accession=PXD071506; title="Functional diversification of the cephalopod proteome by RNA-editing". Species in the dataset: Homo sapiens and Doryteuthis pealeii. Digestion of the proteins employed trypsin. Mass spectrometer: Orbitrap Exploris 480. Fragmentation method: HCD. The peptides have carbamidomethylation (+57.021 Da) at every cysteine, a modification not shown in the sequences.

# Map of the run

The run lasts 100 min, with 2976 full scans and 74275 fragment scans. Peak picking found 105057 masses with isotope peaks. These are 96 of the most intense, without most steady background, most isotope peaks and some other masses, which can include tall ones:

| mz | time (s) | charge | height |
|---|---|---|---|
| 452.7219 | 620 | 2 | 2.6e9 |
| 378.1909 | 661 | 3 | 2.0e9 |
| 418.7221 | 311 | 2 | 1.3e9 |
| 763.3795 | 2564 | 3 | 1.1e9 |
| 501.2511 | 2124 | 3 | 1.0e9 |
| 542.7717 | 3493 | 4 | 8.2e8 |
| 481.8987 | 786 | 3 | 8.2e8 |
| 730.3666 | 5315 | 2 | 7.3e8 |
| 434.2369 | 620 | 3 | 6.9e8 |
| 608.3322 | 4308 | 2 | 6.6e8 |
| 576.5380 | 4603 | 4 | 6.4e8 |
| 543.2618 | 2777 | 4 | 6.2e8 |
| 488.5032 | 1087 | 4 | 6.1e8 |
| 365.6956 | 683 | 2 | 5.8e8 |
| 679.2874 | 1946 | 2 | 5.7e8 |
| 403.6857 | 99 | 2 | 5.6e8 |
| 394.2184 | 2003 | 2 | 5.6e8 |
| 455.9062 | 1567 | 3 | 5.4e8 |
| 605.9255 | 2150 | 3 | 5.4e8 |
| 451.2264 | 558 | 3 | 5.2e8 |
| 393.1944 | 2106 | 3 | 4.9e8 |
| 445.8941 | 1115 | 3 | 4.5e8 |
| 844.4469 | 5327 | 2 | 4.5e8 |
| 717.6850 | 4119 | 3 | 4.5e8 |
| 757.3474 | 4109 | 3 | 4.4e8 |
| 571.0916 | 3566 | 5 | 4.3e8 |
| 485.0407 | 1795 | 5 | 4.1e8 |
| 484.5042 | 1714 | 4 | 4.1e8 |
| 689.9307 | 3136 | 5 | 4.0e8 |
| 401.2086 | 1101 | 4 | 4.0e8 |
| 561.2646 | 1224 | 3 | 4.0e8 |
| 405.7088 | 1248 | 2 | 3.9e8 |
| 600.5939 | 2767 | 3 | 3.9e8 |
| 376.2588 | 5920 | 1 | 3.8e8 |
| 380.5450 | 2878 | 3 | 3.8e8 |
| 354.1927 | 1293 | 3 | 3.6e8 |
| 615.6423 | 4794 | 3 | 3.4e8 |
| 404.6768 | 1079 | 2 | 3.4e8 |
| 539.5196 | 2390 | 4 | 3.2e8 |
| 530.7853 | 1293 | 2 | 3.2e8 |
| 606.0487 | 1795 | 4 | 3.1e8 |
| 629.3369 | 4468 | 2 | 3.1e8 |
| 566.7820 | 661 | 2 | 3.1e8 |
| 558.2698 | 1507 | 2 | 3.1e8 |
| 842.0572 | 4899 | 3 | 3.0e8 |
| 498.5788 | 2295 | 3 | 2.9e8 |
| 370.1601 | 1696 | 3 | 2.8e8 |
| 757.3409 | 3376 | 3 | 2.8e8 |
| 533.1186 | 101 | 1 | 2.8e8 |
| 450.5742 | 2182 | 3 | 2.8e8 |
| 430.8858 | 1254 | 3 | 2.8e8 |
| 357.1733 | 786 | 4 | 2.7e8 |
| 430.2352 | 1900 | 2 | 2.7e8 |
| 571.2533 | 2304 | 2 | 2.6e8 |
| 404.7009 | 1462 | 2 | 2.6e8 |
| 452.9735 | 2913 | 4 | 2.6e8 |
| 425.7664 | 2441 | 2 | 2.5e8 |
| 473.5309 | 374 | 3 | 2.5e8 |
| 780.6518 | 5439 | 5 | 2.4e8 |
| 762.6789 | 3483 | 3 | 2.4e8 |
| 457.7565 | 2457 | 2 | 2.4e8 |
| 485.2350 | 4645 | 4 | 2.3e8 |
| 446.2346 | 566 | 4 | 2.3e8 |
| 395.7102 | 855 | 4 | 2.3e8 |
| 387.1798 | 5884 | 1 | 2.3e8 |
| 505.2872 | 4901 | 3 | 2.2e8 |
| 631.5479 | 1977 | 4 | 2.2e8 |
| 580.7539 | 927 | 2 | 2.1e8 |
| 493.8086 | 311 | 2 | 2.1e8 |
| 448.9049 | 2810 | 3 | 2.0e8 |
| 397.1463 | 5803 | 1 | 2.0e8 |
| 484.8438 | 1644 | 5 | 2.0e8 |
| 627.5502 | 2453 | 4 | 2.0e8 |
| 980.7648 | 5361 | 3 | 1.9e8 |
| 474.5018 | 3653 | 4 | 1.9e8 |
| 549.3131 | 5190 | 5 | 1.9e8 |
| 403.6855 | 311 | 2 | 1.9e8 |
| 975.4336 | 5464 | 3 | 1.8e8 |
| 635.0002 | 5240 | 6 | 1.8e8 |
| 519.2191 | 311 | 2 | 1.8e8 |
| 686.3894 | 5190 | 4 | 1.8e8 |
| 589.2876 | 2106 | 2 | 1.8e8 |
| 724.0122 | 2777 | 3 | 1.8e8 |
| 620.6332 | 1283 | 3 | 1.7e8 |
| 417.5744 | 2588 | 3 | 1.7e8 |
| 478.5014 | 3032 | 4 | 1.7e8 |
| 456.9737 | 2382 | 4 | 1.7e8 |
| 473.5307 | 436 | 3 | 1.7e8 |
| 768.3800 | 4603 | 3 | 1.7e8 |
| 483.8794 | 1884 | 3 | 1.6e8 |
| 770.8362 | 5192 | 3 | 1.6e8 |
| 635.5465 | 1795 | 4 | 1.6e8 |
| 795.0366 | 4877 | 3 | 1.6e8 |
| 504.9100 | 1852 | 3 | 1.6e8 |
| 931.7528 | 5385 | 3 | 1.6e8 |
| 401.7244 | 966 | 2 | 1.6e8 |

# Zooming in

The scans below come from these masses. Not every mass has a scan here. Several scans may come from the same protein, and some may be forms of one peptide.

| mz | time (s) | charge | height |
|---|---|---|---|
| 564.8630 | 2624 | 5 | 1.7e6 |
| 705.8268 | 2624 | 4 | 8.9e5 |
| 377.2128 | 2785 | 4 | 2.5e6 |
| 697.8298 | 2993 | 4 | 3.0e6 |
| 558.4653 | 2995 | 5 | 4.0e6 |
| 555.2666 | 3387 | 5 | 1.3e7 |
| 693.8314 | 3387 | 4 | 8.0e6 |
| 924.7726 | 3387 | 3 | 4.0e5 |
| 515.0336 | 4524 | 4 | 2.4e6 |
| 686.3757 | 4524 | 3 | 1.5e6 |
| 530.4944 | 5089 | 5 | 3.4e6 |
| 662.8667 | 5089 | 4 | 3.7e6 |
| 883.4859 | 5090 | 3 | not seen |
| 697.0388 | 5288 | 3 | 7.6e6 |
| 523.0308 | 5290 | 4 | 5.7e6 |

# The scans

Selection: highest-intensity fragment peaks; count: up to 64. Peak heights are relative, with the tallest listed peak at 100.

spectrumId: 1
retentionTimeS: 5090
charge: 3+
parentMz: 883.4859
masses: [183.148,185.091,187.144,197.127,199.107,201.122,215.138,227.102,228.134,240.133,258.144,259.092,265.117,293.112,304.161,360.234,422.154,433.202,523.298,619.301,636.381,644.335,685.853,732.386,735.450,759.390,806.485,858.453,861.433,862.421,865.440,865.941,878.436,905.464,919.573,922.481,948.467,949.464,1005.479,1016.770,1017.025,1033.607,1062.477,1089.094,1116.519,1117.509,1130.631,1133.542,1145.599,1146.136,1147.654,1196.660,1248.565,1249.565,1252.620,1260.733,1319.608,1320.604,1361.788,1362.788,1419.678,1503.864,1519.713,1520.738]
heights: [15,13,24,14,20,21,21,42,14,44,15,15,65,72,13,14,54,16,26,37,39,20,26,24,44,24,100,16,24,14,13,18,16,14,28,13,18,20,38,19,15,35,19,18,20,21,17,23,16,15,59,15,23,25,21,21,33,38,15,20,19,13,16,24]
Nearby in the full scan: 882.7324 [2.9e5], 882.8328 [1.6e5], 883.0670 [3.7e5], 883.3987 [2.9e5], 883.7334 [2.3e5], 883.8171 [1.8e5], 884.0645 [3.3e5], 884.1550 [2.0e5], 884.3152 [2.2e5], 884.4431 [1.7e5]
Marked peaks:
360.23	y3 +GKR
523.30	y4 +Y
636.38	y5 +L
735.45	y6 +V
806.49	y7 +A
919.57	y8 +L
1033.61	y9 +N
1147.65	y10 +N
1260.73	y11 +L
1361.79	y12 +T
1503.86	y14 +AA
1089.09	y21²⁺
258.14	b2 +EK
878.44	b8
1145.60	b11 +PAV
644.34	b13²⁺ +AA
865.44	b17²⁺
1130.63	y10-NH3
240.13	b2-H2O
685.85	b14-H2O²⁺
865.94	b17²⁺ M+1
1362.79	y12 M+1
Sequence: EKTLGPDHPAVAATLNNLAVLYGKR
How sure: 0.99
Source protein: Isoform 4 of Kinesin light chain (P46825-4, Doryteuthis pealeii) (or a close relative)

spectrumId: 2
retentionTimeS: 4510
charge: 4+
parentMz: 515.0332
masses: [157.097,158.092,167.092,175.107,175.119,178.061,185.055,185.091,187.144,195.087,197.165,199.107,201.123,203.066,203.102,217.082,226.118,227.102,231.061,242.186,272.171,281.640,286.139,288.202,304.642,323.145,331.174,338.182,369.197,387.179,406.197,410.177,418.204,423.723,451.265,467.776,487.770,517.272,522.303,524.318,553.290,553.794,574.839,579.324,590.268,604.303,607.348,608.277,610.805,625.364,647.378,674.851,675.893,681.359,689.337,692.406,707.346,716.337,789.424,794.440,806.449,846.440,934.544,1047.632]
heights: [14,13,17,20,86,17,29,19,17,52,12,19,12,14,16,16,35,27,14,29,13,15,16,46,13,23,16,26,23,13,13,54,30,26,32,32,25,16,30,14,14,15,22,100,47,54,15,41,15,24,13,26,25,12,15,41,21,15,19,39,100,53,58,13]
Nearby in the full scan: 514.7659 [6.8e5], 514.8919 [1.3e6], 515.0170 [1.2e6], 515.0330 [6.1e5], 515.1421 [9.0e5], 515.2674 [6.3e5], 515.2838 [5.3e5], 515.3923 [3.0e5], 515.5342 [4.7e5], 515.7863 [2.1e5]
Marked peaks:
175.12	y1 +R
338.18	y2 +Y
451.27	y3 +L
522.30	y4 +A
579.32	y5 +G
692.41	y6 +L
806.45	y7 +N
934.54	y8 +K
467.78	y8²⁺
1047.63	y9 +L
524.32	y9²⁺
574.84	y10²⁺ +T
625.36	y11²⁺ +T
675.89	y12²⁺ +T
195.09	b2 +GH
323.15	b3 +Q
410.18	b4 +S
608.28	b6 +PT
304.64	b6²⁺
707.35	b7 +V
158.09	y1-NH3
789.42	y7-NH3
590.27	b6-H2O
689.34	b7-H2O
553.29	b11-H2O²⁺
674.85	b13-NH3²⁺
167.09	a2
157.10	internal SP-CO
175.11	internal TT-CO
185.09	internal SP
199.11	internal PT
201.12	internal TV
203.10	internal TT
242.19	internal LK
286.14	internal SPT
553.79	b11-H2O²⁺ M+1
Sequence: GHQSPTVTTTLKNLGALYR
How sure: 0.99
Source protein: Isoform 4 of Kinesin light chain (P46825-4, Doryteuthis pealeii) (or a close relative)

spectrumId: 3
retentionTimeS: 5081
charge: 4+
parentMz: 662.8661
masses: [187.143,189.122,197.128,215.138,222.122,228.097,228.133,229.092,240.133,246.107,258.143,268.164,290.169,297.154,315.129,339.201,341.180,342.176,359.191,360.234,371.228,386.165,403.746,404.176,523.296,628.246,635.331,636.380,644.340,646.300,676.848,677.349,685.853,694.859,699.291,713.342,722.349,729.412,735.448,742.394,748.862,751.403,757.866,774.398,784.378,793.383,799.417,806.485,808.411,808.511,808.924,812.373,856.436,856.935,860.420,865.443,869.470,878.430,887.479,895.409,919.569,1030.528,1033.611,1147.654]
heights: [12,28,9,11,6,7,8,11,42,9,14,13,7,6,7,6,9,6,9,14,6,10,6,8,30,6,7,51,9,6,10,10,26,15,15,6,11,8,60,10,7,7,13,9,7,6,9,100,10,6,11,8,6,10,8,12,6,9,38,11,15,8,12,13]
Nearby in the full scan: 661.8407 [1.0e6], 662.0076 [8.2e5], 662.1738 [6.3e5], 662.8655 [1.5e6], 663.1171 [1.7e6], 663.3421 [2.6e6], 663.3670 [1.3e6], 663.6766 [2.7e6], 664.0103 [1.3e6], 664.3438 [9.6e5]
Same neutral mass as scan 1, in a different charge state and at about the same time. The peaks in common include scan 1's y3, y4, y5, y6, y7, y8, y9 and y10.
Marked peaks:
360.23	y3 +GKR
523.30	y4 +Y
636.38	y5 +L
735.45	y6 +V
806.49	y7 +A
403.75	y7²⁺
919.57	y8 +L
1033.61	y9 +N
1147.65	y10 +N
258.14	b2 +EK
359.19	b3 +T
878.43	b8
644.34	b13²⁺
694.86	b14²⁺ +T
751.40	b15²⁺ +L
865.44	b17²⁺ +NN
240.13	b2-H2O
341.18	b3-H2O
860.42	b8-H2O
635.33	b13-H2O²⁺
685.85	b14-H2O²⁺
742.39	b15-H2O²⁺
799.42	b16-H2O²⁺
856.44	b17-H2O²⁺
856.94	b17-NH3²⁺
187.14	internal TL-CO
197.13	internal TL-H2O
215.14	internal TL
228.13	internal LN
229.09	internal NN
268.16	internal LGP
339.20	internal PAVA
342.18	internal LNN
Sequence: EKTLGPDHPAVAATLNNLAVLYGKR
How sure: 0.99
Source protein: Isoform 4 of Kinesin light chain (P46825-4, Doryteuthis pealeii) (or a close relative)

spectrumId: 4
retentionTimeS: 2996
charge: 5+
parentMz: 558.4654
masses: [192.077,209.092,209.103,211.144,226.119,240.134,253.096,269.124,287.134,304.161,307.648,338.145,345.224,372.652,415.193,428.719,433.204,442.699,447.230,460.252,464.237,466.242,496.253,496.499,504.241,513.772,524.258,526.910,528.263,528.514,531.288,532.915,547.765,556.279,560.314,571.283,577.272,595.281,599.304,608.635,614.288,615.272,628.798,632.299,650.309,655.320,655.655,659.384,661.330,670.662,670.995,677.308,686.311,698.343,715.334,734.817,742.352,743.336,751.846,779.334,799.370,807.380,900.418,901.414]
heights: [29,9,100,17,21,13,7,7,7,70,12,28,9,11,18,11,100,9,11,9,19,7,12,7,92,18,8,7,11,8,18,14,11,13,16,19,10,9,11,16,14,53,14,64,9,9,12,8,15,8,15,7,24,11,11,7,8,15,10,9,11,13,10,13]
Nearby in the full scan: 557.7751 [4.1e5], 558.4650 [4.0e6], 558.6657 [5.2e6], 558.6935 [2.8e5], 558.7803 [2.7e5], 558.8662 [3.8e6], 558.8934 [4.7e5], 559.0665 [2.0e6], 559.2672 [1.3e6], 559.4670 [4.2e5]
Marked peaks:
304.16	y2 +ER
433.20	y3 +E
504.24	y4 +A
632.30	y5 +Q
779.33	y6 +M(ox)
209.10	b2 +AH
338.15	b3 +E
466.24	b4 +K
595.28	b5 +E
742.35	b6 +F
799.37	b7 +G
464.24	b8²⁺ +K
513.77	b9²⁺ +V
571.28	b10²⁺ +D
628.80	b11²⁺ +D
686.31	b12²⁺ +D
743.34	b13²⁺ +N
807.38	b14²⁺ +K
608.64	b16³⁺ +PI
670.66	b17³⁺ +W
287.13	y2-NH3
415.19	y3-H2O
614.29	y5-H2O
615.27	y5-NH3
307.65	y5-H2O²⁺
715.33	y6-CH4SO
901.41	y7-CH4SO
577.27	b5-H2O
677.31	b12-H2O²⁺
734.82	b13-NH3²⁺
211.14	internal PI
671.00	b17³⁺ M+1
Sequence: AHEKEFGKVDDDNKPIWM(ox)QAEER
How sure: 0.99
Source protein: Isoform 4 of Kinesin light chain (P46825-4, Doryteuthis pealeii) (or a close relative)

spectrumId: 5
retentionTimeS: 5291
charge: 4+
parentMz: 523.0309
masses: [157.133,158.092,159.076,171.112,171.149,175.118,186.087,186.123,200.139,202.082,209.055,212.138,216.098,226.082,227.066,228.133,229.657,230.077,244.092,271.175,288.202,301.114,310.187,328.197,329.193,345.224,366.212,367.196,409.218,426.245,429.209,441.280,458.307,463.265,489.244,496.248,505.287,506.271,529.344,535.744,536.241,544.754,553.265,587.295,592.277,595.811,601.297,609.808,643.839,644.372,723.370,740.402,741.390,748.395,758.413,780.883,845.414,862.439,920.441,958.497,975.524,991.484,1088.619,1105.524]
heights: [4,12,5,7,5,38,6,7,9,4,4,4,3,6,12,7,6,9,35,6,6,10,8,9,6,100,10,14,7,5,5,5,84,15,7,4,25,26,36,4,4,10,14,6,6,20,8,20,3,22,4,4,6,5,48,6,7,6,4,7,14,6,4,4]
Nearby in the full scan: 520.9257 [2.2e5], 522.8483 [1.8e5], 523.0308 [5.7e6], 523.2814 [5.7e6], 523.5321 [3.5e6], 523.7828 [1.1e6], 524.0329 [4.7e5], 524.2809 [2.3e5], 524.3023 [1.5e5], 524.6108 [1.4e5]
Marked peaks:
175.12	y1 +R
288.20	y2 +I
345.22	y3 +G
458.31	y4 +L
229.66	y4²⁺
529.34	y5 +A
644.37	y6 +D
758.41	y7 +N
244.09	b2 +DQ
301.11	b3 +G
429.21	b4 +K
920.44	b8
991.48	b9 +A
496.25	b9²⁺
1105.52	b10 +N
553.27	b10²⁺
609.81	b11²⁺ +L
723.37	b13²⁺ +LN
780.88	b14²⁺ +D
158.09	y1-NH3
271.18	y2-NH3
328.20	y3-NH3
441.28	y4-NH3
740.40	y7-H2O
741.39	y7-NH3
226.08	b2-H2O
227.07	b2-NH3
544.75	b10-NH3²⁺
216.10	a2
171.11	internal LG
186.09	internal QG
186.12	internal GK
200.14	internal NL-CO
202.08	internal ND-CO
228.13	internal NL
230.08	internal ND
Sequence: DQGKYKEAANLLNDALGIR
How sure: 0.99
Source protein: Isoform 4 of Kinesin light chain (P46825-4, Doryteuthis pealeii) (or a close relative)

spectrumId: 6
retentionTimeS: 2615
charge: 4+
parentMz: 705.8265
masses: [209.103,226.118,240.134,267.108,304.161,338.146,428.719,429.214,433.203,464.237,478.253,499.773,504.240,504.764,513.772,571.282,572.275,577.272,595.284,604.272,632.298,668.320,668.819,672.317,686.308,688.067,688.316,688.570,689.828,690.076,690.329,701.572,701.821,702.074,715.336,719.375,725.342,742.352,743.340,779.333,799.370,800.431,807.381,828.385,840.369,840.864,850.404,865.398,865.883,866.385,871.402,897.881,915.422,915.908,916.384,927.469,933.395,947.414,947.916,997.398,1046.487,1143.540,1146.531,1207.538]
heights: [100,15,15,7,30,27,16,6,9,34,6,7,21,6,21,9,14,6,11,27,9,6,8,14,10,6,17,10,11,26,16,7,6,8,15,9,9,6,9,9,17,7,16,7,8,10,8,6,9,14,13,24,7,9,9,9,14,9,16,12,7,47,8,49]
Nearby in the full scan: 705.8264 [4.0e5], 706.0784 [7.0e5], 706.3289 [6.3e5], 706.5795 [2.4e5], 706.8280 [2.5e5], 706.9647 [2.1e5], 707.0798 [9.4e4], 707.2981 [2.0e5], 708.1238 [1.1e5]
Relative to scan 4, this peptide measures about 31.99 Da heavier. The peaks in common include that scan's b12²⁺, b13²⁺, b14²⁺, y2, y3, y4, y5 and y6.
Marked peaks:
304.16	y2 +ER
433.20	y3 +E
504.24	y4 +A
632.30	y5 +Q
779.33	y6 +M(ox)
997.40	y7 +W(diox)
1207.54	y9 +PI
604.27	y9²⁺
668.32	y10²⁺ +K
725.34	y11²⁺ +N
840.37	y13²⁺ +DD
897.88	y14²⁺ +D
947.41	y15²⁺ +V
828.39	y20³⁺
871.40	y21³⁺ +E
688.07	y22⁴⁺ +H
209.10	b2 +AH
338.15	b3 +E
595.28	b5 +KE
742.35	b6 +F
799.37	b7 +G
927.47	b8 +K
464.24	b8²⁺
513.77	b9²⁺ +V
571.28	b10²⁺ +D
686.31	b12²⁺ +DD
743.34	b13²⁺ +N
807.38	b14²⁺ +K
715.34	y6-CH4SO
1046.49	y8-CH4SO
1143.54	y9-CH4SO
572.28	y9-CH4SO²⁺
865.88	y14-CH4SO²⁺
915.42	y15-CH4SO²⁺
577.27	b5-H2O
504.76	b9-H2O²⁺
689.83	parent-CH4SO⁴⁺
701.57	parent-NH3⁴⁺
267.11	internal HE
429.21	internal PIW(diox)
668.82	y10²⁺ M+1
688.32	y22⁴⁺ M+1
688.57	y22⁴⁺ M+2
690.08	parent-CH4SO⁴⁺ M+1
690.33	parent-CH4SO⁴⁺ M+2
701.82	parent-NH3⁴⁺ M+1
702.07	parent-NH3⁴⁺ M+2
840.86	y13²⁺ M+1
866.39	y14-CH4SO²⁺ M+1
947.92	y15²⁺ M+1
Sequence: AHEKEFGKVDDDNKPIW(diox)M(ox)QAEER
How sure: 0.90
Source protein: Isoform 4 of Kinesin light chain (P46825-4, Doryteuthis pealeii) (or a close relative)

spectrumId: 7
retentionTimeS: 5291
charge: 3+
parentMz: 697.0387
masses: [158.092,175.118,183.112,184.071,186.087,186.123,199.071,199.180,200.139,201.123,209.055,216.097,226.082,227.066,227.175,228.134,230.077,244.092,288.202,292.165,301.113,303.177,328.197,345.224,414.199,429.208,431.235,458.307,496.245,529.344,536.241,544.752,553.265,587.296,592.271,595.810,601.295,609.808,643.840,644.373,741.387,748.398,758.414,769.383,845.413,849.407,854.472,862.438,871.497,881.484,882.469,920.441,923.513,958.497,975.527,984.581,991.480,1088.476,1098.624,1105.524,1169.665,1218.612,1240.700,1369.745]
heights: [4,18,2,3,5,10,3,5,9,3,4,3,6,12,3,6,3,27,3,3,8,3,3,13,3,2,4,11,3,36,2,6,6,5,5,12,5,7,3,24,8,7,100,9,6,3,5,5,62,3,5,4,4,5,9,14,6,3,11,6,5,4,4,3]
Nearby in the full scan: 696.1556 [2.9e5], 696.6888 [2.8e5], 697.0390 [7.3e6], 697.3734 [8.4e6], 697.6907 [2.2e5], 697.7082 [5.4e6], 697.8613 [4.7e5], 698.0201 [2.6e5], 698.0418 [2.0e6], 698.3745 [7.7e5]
Same neutral mass as scan 5, at another charge and at about the same time. Shared peaks include that scan's b11²⁺, y1, y2, y3, y4, y5, y6 and y7.
Marked peaks:
175.12	y1 +R
288.20	y2 +I
345.22	y3 +G
458.31	y4 +L
529.34	y5 +A
644.37	y6 +D
758.41	y7 +N
871.50	y8 +L
984.58	y9 +L
1098.62	y10 +N
1169.67	y11 +A
1240.70	y12 +A
1369.75	y13 +E
923.51	y17²⁺
244.09	b2 +DQ
301.11	b3 +G
429.21	b4 +K
592.27	b5 +Y
849.41	b7 +KE
920.44	b8 +A
991.48	b9 +A
496.25	b9²⁺
1105.52	b10 +N
553.27	b10²⁺
1218.61	b11 +L
609.81	b11²⁺
158.09	y1-NH3
328.20	y3-NH3
741.39	y7-NH3
854.47	y8-NH3
226.08	b2-H2O
227.07	b2-NH3
544.75	b10-NH3²⁺
601.30	b11-NH3²⁺
216.10	a2
186.09	internal QG
186.12	internal GK
199.18	internal LL-CO
200.14	internal NL-CO
227.18	internal LL
228.13	internal NL
230.08	internal ND
292.17	internal KY
414.20	internal LNDA
Sequence: DQGKYKEAANLLNDALGIR
How sure: 0.99
Source protein: Isoform 4 of Kinesin light chain (P46825-4, Doryteuthis pealeii) (or a close relative)

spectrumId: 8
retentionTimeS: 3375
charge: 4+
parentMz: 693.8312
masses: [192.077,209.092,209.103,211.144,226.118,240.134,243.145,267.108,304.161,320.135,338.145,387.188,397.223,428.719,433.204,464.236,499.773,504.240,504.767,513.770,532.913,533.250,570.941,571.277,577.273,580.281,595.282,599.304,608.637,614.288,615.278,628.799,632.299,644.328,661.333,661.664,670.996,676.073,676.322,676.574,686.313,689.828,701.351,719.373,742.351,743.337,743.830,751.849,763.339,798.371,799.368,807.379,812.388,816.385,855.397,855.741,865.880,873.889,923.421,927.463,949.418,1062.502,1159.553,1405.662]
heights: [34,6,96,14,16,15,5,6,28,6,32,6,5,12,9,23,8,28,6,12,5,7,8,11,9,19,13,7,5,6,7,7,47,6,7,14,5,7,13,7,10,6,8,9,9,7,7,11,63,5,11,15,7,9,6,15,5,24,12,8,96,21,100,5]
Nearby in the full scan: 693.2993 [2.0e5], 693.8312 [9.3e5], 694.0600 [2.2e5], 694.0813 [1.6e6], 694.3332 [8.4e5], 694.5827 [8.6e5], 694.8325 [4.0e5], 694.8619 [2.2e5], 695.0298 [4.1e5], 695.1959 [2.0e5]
Compared with scan 4, the neutral mass is about 15.99 Da lighter. Recurring here: scan 4's b12²⁺, b13²⁺, b14²⁺, b16³⁺, y2, y3, y4 and y5. Moved by the same mass: that scan's y6 to 763.34.
Marked peaks:
304.16	y2 +ER
433.20	y3 +E
504.24	y4 +A
632.30	y5 +Q
763.34	y6 +M
949.42	y7 +W
1062.50	y8 +I
1159.55	y9 +P
580.28	y9²⁺
644.33	y10²⁺ +K
701.35	y11²⁺ +N
873.89	y14²⁺ +DDD
923.42	y15²⁺ +V
812.39	y20³⁺
676.07	y22⁴⁺ +HE
209.10	b2 +AH
338.15	b3 +E
595.28	b5 +KE
742.35	b6 +F
799.37	b7 +G
927.46	b8 +K
464.24	b8²⁺
513.77	b9²⁺ +V
628.80	b11²⁺ +DD
686.31	b12²⁺ +D
743.34	b13²⁺ +N
807.38	b14²⁺ +K
570.94	b15³⁺ +P
608.64	b16³⁺ +I
614.29	y5-H2O
615.28	y5-NH3
320.14	b3-H2O
577.27	b5-H2O
504.77	b9-H2O²⁺
798.37	b14-H2O²⁺
211.14	internal PI
243.15	internal NK
267.11	internal HE
387.19	internal EKE
397.22	internal PIW
571.28	b15³⁺ M+1
676.32	y22⁴⁺ M+1
676.57	y22⁴⁺ M+2
Sequence: AHEKEFGKVDDDNKPIWMQAEER
How sure: 0.99
Source protein: Isoform 4 of Kinesin light chain (P46825-4, Doryteuthis pealeii) (or a close relative)

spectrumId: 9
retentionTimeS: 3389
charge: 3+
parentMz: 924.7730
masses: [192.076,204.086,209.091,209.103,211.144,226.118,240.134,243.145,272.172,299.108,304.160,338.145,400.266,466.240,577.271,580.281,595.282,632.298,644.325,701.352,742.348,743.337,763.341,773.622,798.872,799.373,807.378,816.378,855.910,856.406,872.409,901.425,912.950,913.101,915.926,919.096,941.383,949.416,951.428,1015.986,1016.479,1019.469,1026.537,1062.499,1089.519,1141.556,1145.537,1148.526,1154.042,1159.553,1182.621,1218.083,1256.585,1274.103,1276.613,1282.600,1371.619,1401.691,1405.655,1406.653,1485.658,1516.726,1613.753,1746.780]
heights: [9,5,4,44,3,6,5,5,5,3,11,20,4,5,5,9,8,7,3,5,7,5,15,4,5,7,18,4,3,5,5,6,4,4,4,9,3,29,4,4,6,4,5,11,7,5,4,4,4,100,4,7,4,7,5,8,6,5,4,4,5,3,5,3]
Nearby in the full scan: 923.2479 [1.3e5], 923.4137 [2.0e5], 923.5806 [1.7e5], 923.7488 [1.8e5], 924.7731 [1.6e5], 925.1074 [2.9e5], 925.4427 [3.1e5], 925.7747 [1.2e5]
The same neutral mass as scan 8, in a different charge state and at about the same time. The peaks in common include that scan's y5, y6, y7, y8, y9, y9²⁺, y10²⁺ and y11²⁺.
Marked peaks:
304.16	y2 +ER
632.30	y5 +QAE
763.34	y6 +M
949.42	y7 +W
1062.50	y8 +I
1159.55	y9 +P
580.28	y9²⁺
644.33	y10²⁺ +K
1401.69	y11 +N
701.35	y11²⁺
1516.73	y12 +D
816.38	y13²⁺ +D
1746.78	y14 +D
1015.99	y17²⁺ +GKV
1089.52	y18²⁺ +F
1154.04	y19²⁺ +E
1218.08	y20²⁺ +K
1282.60	y21²⁺ +E
209.10	b2 +AH
338.15	b3 +E
466.24	b4 +K
595.28	b5 +E
742.35	b6 +F
799.37	b7 +G
1026.54	b9 +KV
1141.56	b10 +D
1256.59	b11 +D
1371.62	b12 +D
1485.66	b13 +N
743.34	b13²⁺
1613.75	b14 +K
807.38	b14²⁺
855.91	b15²⁺ +P
1145.54	y19-NH3²⁺
1274.10	y21-NH3²⁺
577.27	b5-H2O
798.87	b14-NH3²⁺
919.10	parent-NH3³⁺
211.14	internal PI
243.15	internal NK
856.41	b15²⁺ M+1
1016.48	y17²⁺ M+1
Sequence: AHEKEFGKVDDDNKPIWMQAEER
How sure: 0.99
Source protein: Isoform 4 of Kinesin light chain (P46825-4, Doryteuthis pealeii) (or a close relative)

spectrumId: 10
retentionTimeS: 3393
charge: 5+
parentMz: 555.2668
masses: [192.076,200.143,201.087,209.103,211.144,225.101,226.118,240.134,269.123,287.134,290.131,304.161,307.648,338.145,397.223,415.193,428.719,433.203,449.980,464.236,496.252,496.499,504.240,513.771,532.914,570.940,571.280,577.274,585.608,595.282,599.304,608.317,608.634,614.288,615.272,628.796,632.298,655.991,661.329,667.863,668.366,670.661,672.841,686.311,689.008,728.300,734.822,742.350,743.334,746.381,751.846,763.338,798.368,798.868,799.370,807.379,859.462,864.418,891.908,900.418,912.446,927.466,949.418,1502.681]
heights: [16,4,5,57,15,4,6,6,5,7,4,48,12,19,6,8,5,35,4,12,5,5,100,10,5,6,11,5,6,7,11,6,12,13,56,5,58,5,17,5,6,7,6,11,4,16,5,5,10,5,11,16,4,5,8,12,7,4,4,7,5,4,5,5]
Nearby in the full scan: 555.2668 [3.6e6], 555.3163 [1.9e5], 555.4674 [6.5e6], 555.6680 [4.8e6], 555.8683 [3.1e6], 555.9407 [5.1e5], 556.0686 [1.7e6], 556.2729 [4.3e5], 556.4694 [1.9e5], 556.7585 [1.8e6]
The same neutral mass as scan 9, at another charge and at about the same time. Shared peaks include that scan's b6, b7, b13²⁺, b14²⁺, y2, y5, y6 and y7.
Marked peaks:
304.16	y2 +ER
433.20	y3 +E
504.24	y4 +A
632.30	y5 +Q
763.34	y6 +M
949.42	y7 +W
209.10	b2 +AH
338.15	b3 +E
595.28	b5 +KE
742.35	b6 +F
799.37	b7 +G
927.47	b8 +K
464.24	b8²⁺
513.77	b9²⁺ +V
571.28	b10²⁺ +D
628.80	b11²⁺ +D
686.31	b12²⁺ +D
743.33	b13²⁺ +N
807.38	b14²⁺ +K
570.94	b15³⁺ +P
912.45	b16²⁺ +I
608.63	b16³⁺
670.66	b17³⁺ +W
287.13	y2-NH3
415.19	y3-H2O
614.29	y5-H2O
615.27	y5-NH3
307.65	y5-H2O²⁺
577.27	b5-H2O
734.82	b13-NH3²⁺
798.37	b14-H2O²⁺
798.87	b14-NH3²⁺
201.09	internal AE
211.14	internal PI
397.22	internal PIW
Sequence: AHEKEFGKVDDDNKPIWMQAEER
How sure: 0.99
Source protein: Isoform 4 of Kinesin light chain (P46825-4, Doryteuthis pealeii) (or a close relative)

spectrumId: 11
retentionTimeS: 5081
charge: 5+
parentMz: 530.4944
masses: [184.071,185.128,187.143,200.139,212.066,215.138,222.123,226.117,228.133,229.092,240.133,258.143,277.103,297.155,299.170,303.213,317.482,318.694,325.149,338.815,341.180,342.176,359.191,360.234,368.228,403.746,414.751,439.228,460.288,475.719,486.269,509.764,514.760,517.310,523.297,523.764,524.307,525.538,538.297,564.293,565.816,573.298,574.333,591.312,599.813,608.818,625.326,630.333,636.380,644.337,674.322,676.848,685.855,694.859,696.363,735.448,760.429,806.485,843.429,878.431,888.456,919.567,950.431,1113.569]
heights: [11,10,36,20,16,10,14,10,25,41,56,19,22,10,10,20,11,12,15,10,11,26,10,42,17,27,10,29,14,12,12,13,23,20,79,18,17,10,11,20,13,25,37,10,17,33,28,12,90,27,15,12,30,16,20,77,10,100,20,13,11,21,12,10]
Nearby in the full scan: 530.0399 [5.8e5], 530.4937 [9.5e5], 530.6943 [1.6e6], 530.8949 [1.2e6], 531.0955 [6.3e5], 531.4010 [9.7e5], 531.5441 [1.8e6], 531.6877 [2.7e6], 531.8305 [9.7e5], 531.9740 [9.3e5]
Same neutral mass as scan 1, in a different charge state and at about the same time. The peaks in common include that scan's b8, b13²⁺, y3, y4, y5, y6, y7 and y8.
Marked peaks:
303.21	y2 +KR
360.23	y3 +G
523.30	y4 +Y
636.38	y5 +L
318.69	y5²⁺
735.45	y6 +V
368.23	y6²⁺
806.49	y7 +A
403.75	y7²⁺
919.57	y8 +L
460.29	y8²⁺
517.31	y9²⁺ +N
574.33	y10²⁺ +N
258.14	b2 +EK
359.19	b3 +T
878.43	b8
523.76	b10²⁺ +PA
573.30	b11²⁺ +V
608.82	b12²⁺ +A
644.34	b13²⁺ +A
694.86	b14²⁺ +T
565.82	y10-NH3²⁺
240.13	b2-H2O
341.18	b3-H2O
514.76	b10-H2O²⁺
564.29	b11-H2O²⁺
599.81	b12-H2O²⁺
685.86	b14-H2O²⁺
185.13	internal LA
187.14	internal TL-CO
200.14	internal LN-CO
215.14	internal TL
228.13	internal LN
229.09	internal NN
299.17	internal NLA
342.18	internal LNN
Sequence: EKTLGPDHPAVAATLNNLAVLYGKR
How sure: 0.99
Source protein: Isoform 4 of Kinesin light chain (P46825-4, Doryteuthis pealeii) (or a close relative)

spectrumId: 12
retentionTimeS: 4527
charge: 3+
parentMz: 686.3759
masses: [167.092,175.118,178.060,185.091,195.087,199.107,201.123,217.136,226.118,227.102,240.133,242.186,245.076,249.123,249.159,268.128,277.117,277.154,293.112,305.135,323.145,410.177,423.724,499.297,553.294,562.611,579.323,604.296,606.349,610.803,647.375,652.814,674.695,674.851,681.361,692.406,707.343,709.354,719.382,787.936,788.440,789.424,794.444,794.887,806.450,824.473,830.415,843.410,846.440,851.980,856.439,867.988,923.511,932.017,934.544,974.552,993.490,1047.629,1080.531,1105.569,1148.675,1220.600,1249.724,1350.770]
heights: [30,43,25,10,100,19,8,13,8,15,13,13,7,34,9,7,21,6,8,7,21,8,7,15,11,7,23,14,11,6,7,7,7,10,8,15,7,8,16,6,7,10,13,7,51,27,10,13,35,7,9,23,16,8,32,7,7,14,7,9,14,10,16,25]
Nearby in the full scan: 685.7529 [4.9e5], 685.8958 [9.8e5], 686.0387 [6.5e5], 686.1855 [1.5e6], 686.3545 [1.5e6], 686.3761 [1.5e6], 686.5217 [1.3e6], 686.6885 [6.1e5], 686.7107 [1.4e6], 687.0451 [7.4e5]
The same neutral mass as scan 2, in a different charge state and at about the same time. The peaks in common include scan 2's b4, b7, y1, y5, y6, y7, y8 and y9.
Marked peaks:
175.12	y1 +R
579.32	y5
692.41	y6 +L
806.45	y7 +N
934.54	y8 +K
1047.63	y9 +L
1148.68	y10 +T
1249.72	y11 +T
1350.77	y12 +T
824.47	y15²⁺ +PTV
867.99	y16²⁺ +S
932.02	y17²⁺ +Q
195.09	b2 +GH
323.15	b3 +Q
410.18	b4 +S
707.34	b7 +PTV
789.42	y7-NH3
923.51	y17-NH3²⁺
305.14	b3-H2O
1105.57	b11-H2O
674.85	b13-NH3²⁺
167.09	a2
185.09	internal SP
199.11	internal PT
201.12	internal TV
242.19	internal LK
249.16	internal LY-CO
277.15	internal LY
Sequence: GHQSPTVTTTLKNLGALYR
How sure: 0.99
Source protein: Isoform 4 of Kinesin light chain (P46825-4, Doryteuthis pealeii) (or a close relative)

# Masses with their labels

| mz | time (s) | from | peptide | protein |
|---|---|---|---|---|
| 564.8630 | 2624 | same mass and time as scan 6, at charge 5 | AHEKEFGKVDDDNKPIW(diox)M(ox)QAEER | Isoform 4 of Kinesin light chain (P46825-4) (or a close relative) |
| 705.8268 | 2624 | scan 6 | AHEKEFGKVDDDNKPIW(diox)M(ox)QAEER | Isoform 4 of Kinesin light chain (P46825-4) (or a close relative) |
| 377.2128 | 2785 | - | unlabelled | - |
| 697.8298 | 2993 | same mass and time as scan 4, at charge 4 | AHEKEFGKVDDDNKPIWM(ox)QAEER | Isoform 4 of Kinesin light chain (P46825-4) (or a close relative) |
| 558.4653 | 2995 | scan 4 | AHEKEFGKVDDDNKPIWM(ox)QAEER | Isoform 4 of Kinesin light chain (P46825-4) (or a close relative) |
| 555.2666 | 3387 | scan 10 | AHEKEFGKVDDDNKPIWMQAEER | Isoform 4 of Kinesin light chain (P46825-4) (or a close relative) |
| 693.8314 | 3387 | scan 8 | AHEKEFGKVDDDNKPIWMQAEER | Isoform 4 of Kinesin light chain (P46825-4) (or a close relative) |
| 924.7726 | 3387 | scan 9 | AHEKEFGKVDDDNKPIWMQAEER | Isoform 4 of Kinesin light chain (P46825-4) (or a close relative) |
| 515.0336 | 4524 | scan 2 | GHQSPTVTTTLKNLGALYR | Isoform 4 of Kinesin light chain (P46825-4) (or a close relative) |
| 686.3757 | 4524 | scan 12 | GHQSPTVTTTLKNLGALYR | Isoform 4 of Kinesin light chain (P46825-4) (or a close relative) |
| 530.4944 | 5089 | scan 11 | EKTLGPDHPAVAATLNNLAVLYGKR | Isoform 4 of Kinesin light chain (P46825-4) (or a close relative) |
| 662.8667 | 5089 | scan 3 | EKTLGPDHPAVAATLNNLAVLYGKR | Isoform 4 of Kinesin light chain (P46825-4) (or a close relative) |
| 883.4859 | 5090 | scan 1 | EKTLGPDHPAVAATLNNLAVLYGKR | Isoform 4 of Kinesin light chain (P46825-4) (or a close relative) |
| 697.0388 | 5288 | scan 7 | DQGKYKEAANLLNDALGIR | Isoform 4 of Kinesin light chain (P46825-4) (or a close relative) |
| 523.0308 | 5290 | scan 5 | DQGKYKEAANLLNDALGIR | Isoform 4 of Kinesin light chain (P46825-4) (or a close relative) |

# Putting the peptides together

- Scans 1, 2, 3, 4, 5, 6, 7, 8, 9, 10, 11 and 12: 4 peptides of Isoform 4 of Kinesin light chain (P46825-4, Doryteuthis pealeii). These scans cover residues 274-317, 418-440 and 477-495 of its 659 residues. Each could also come from a close relative.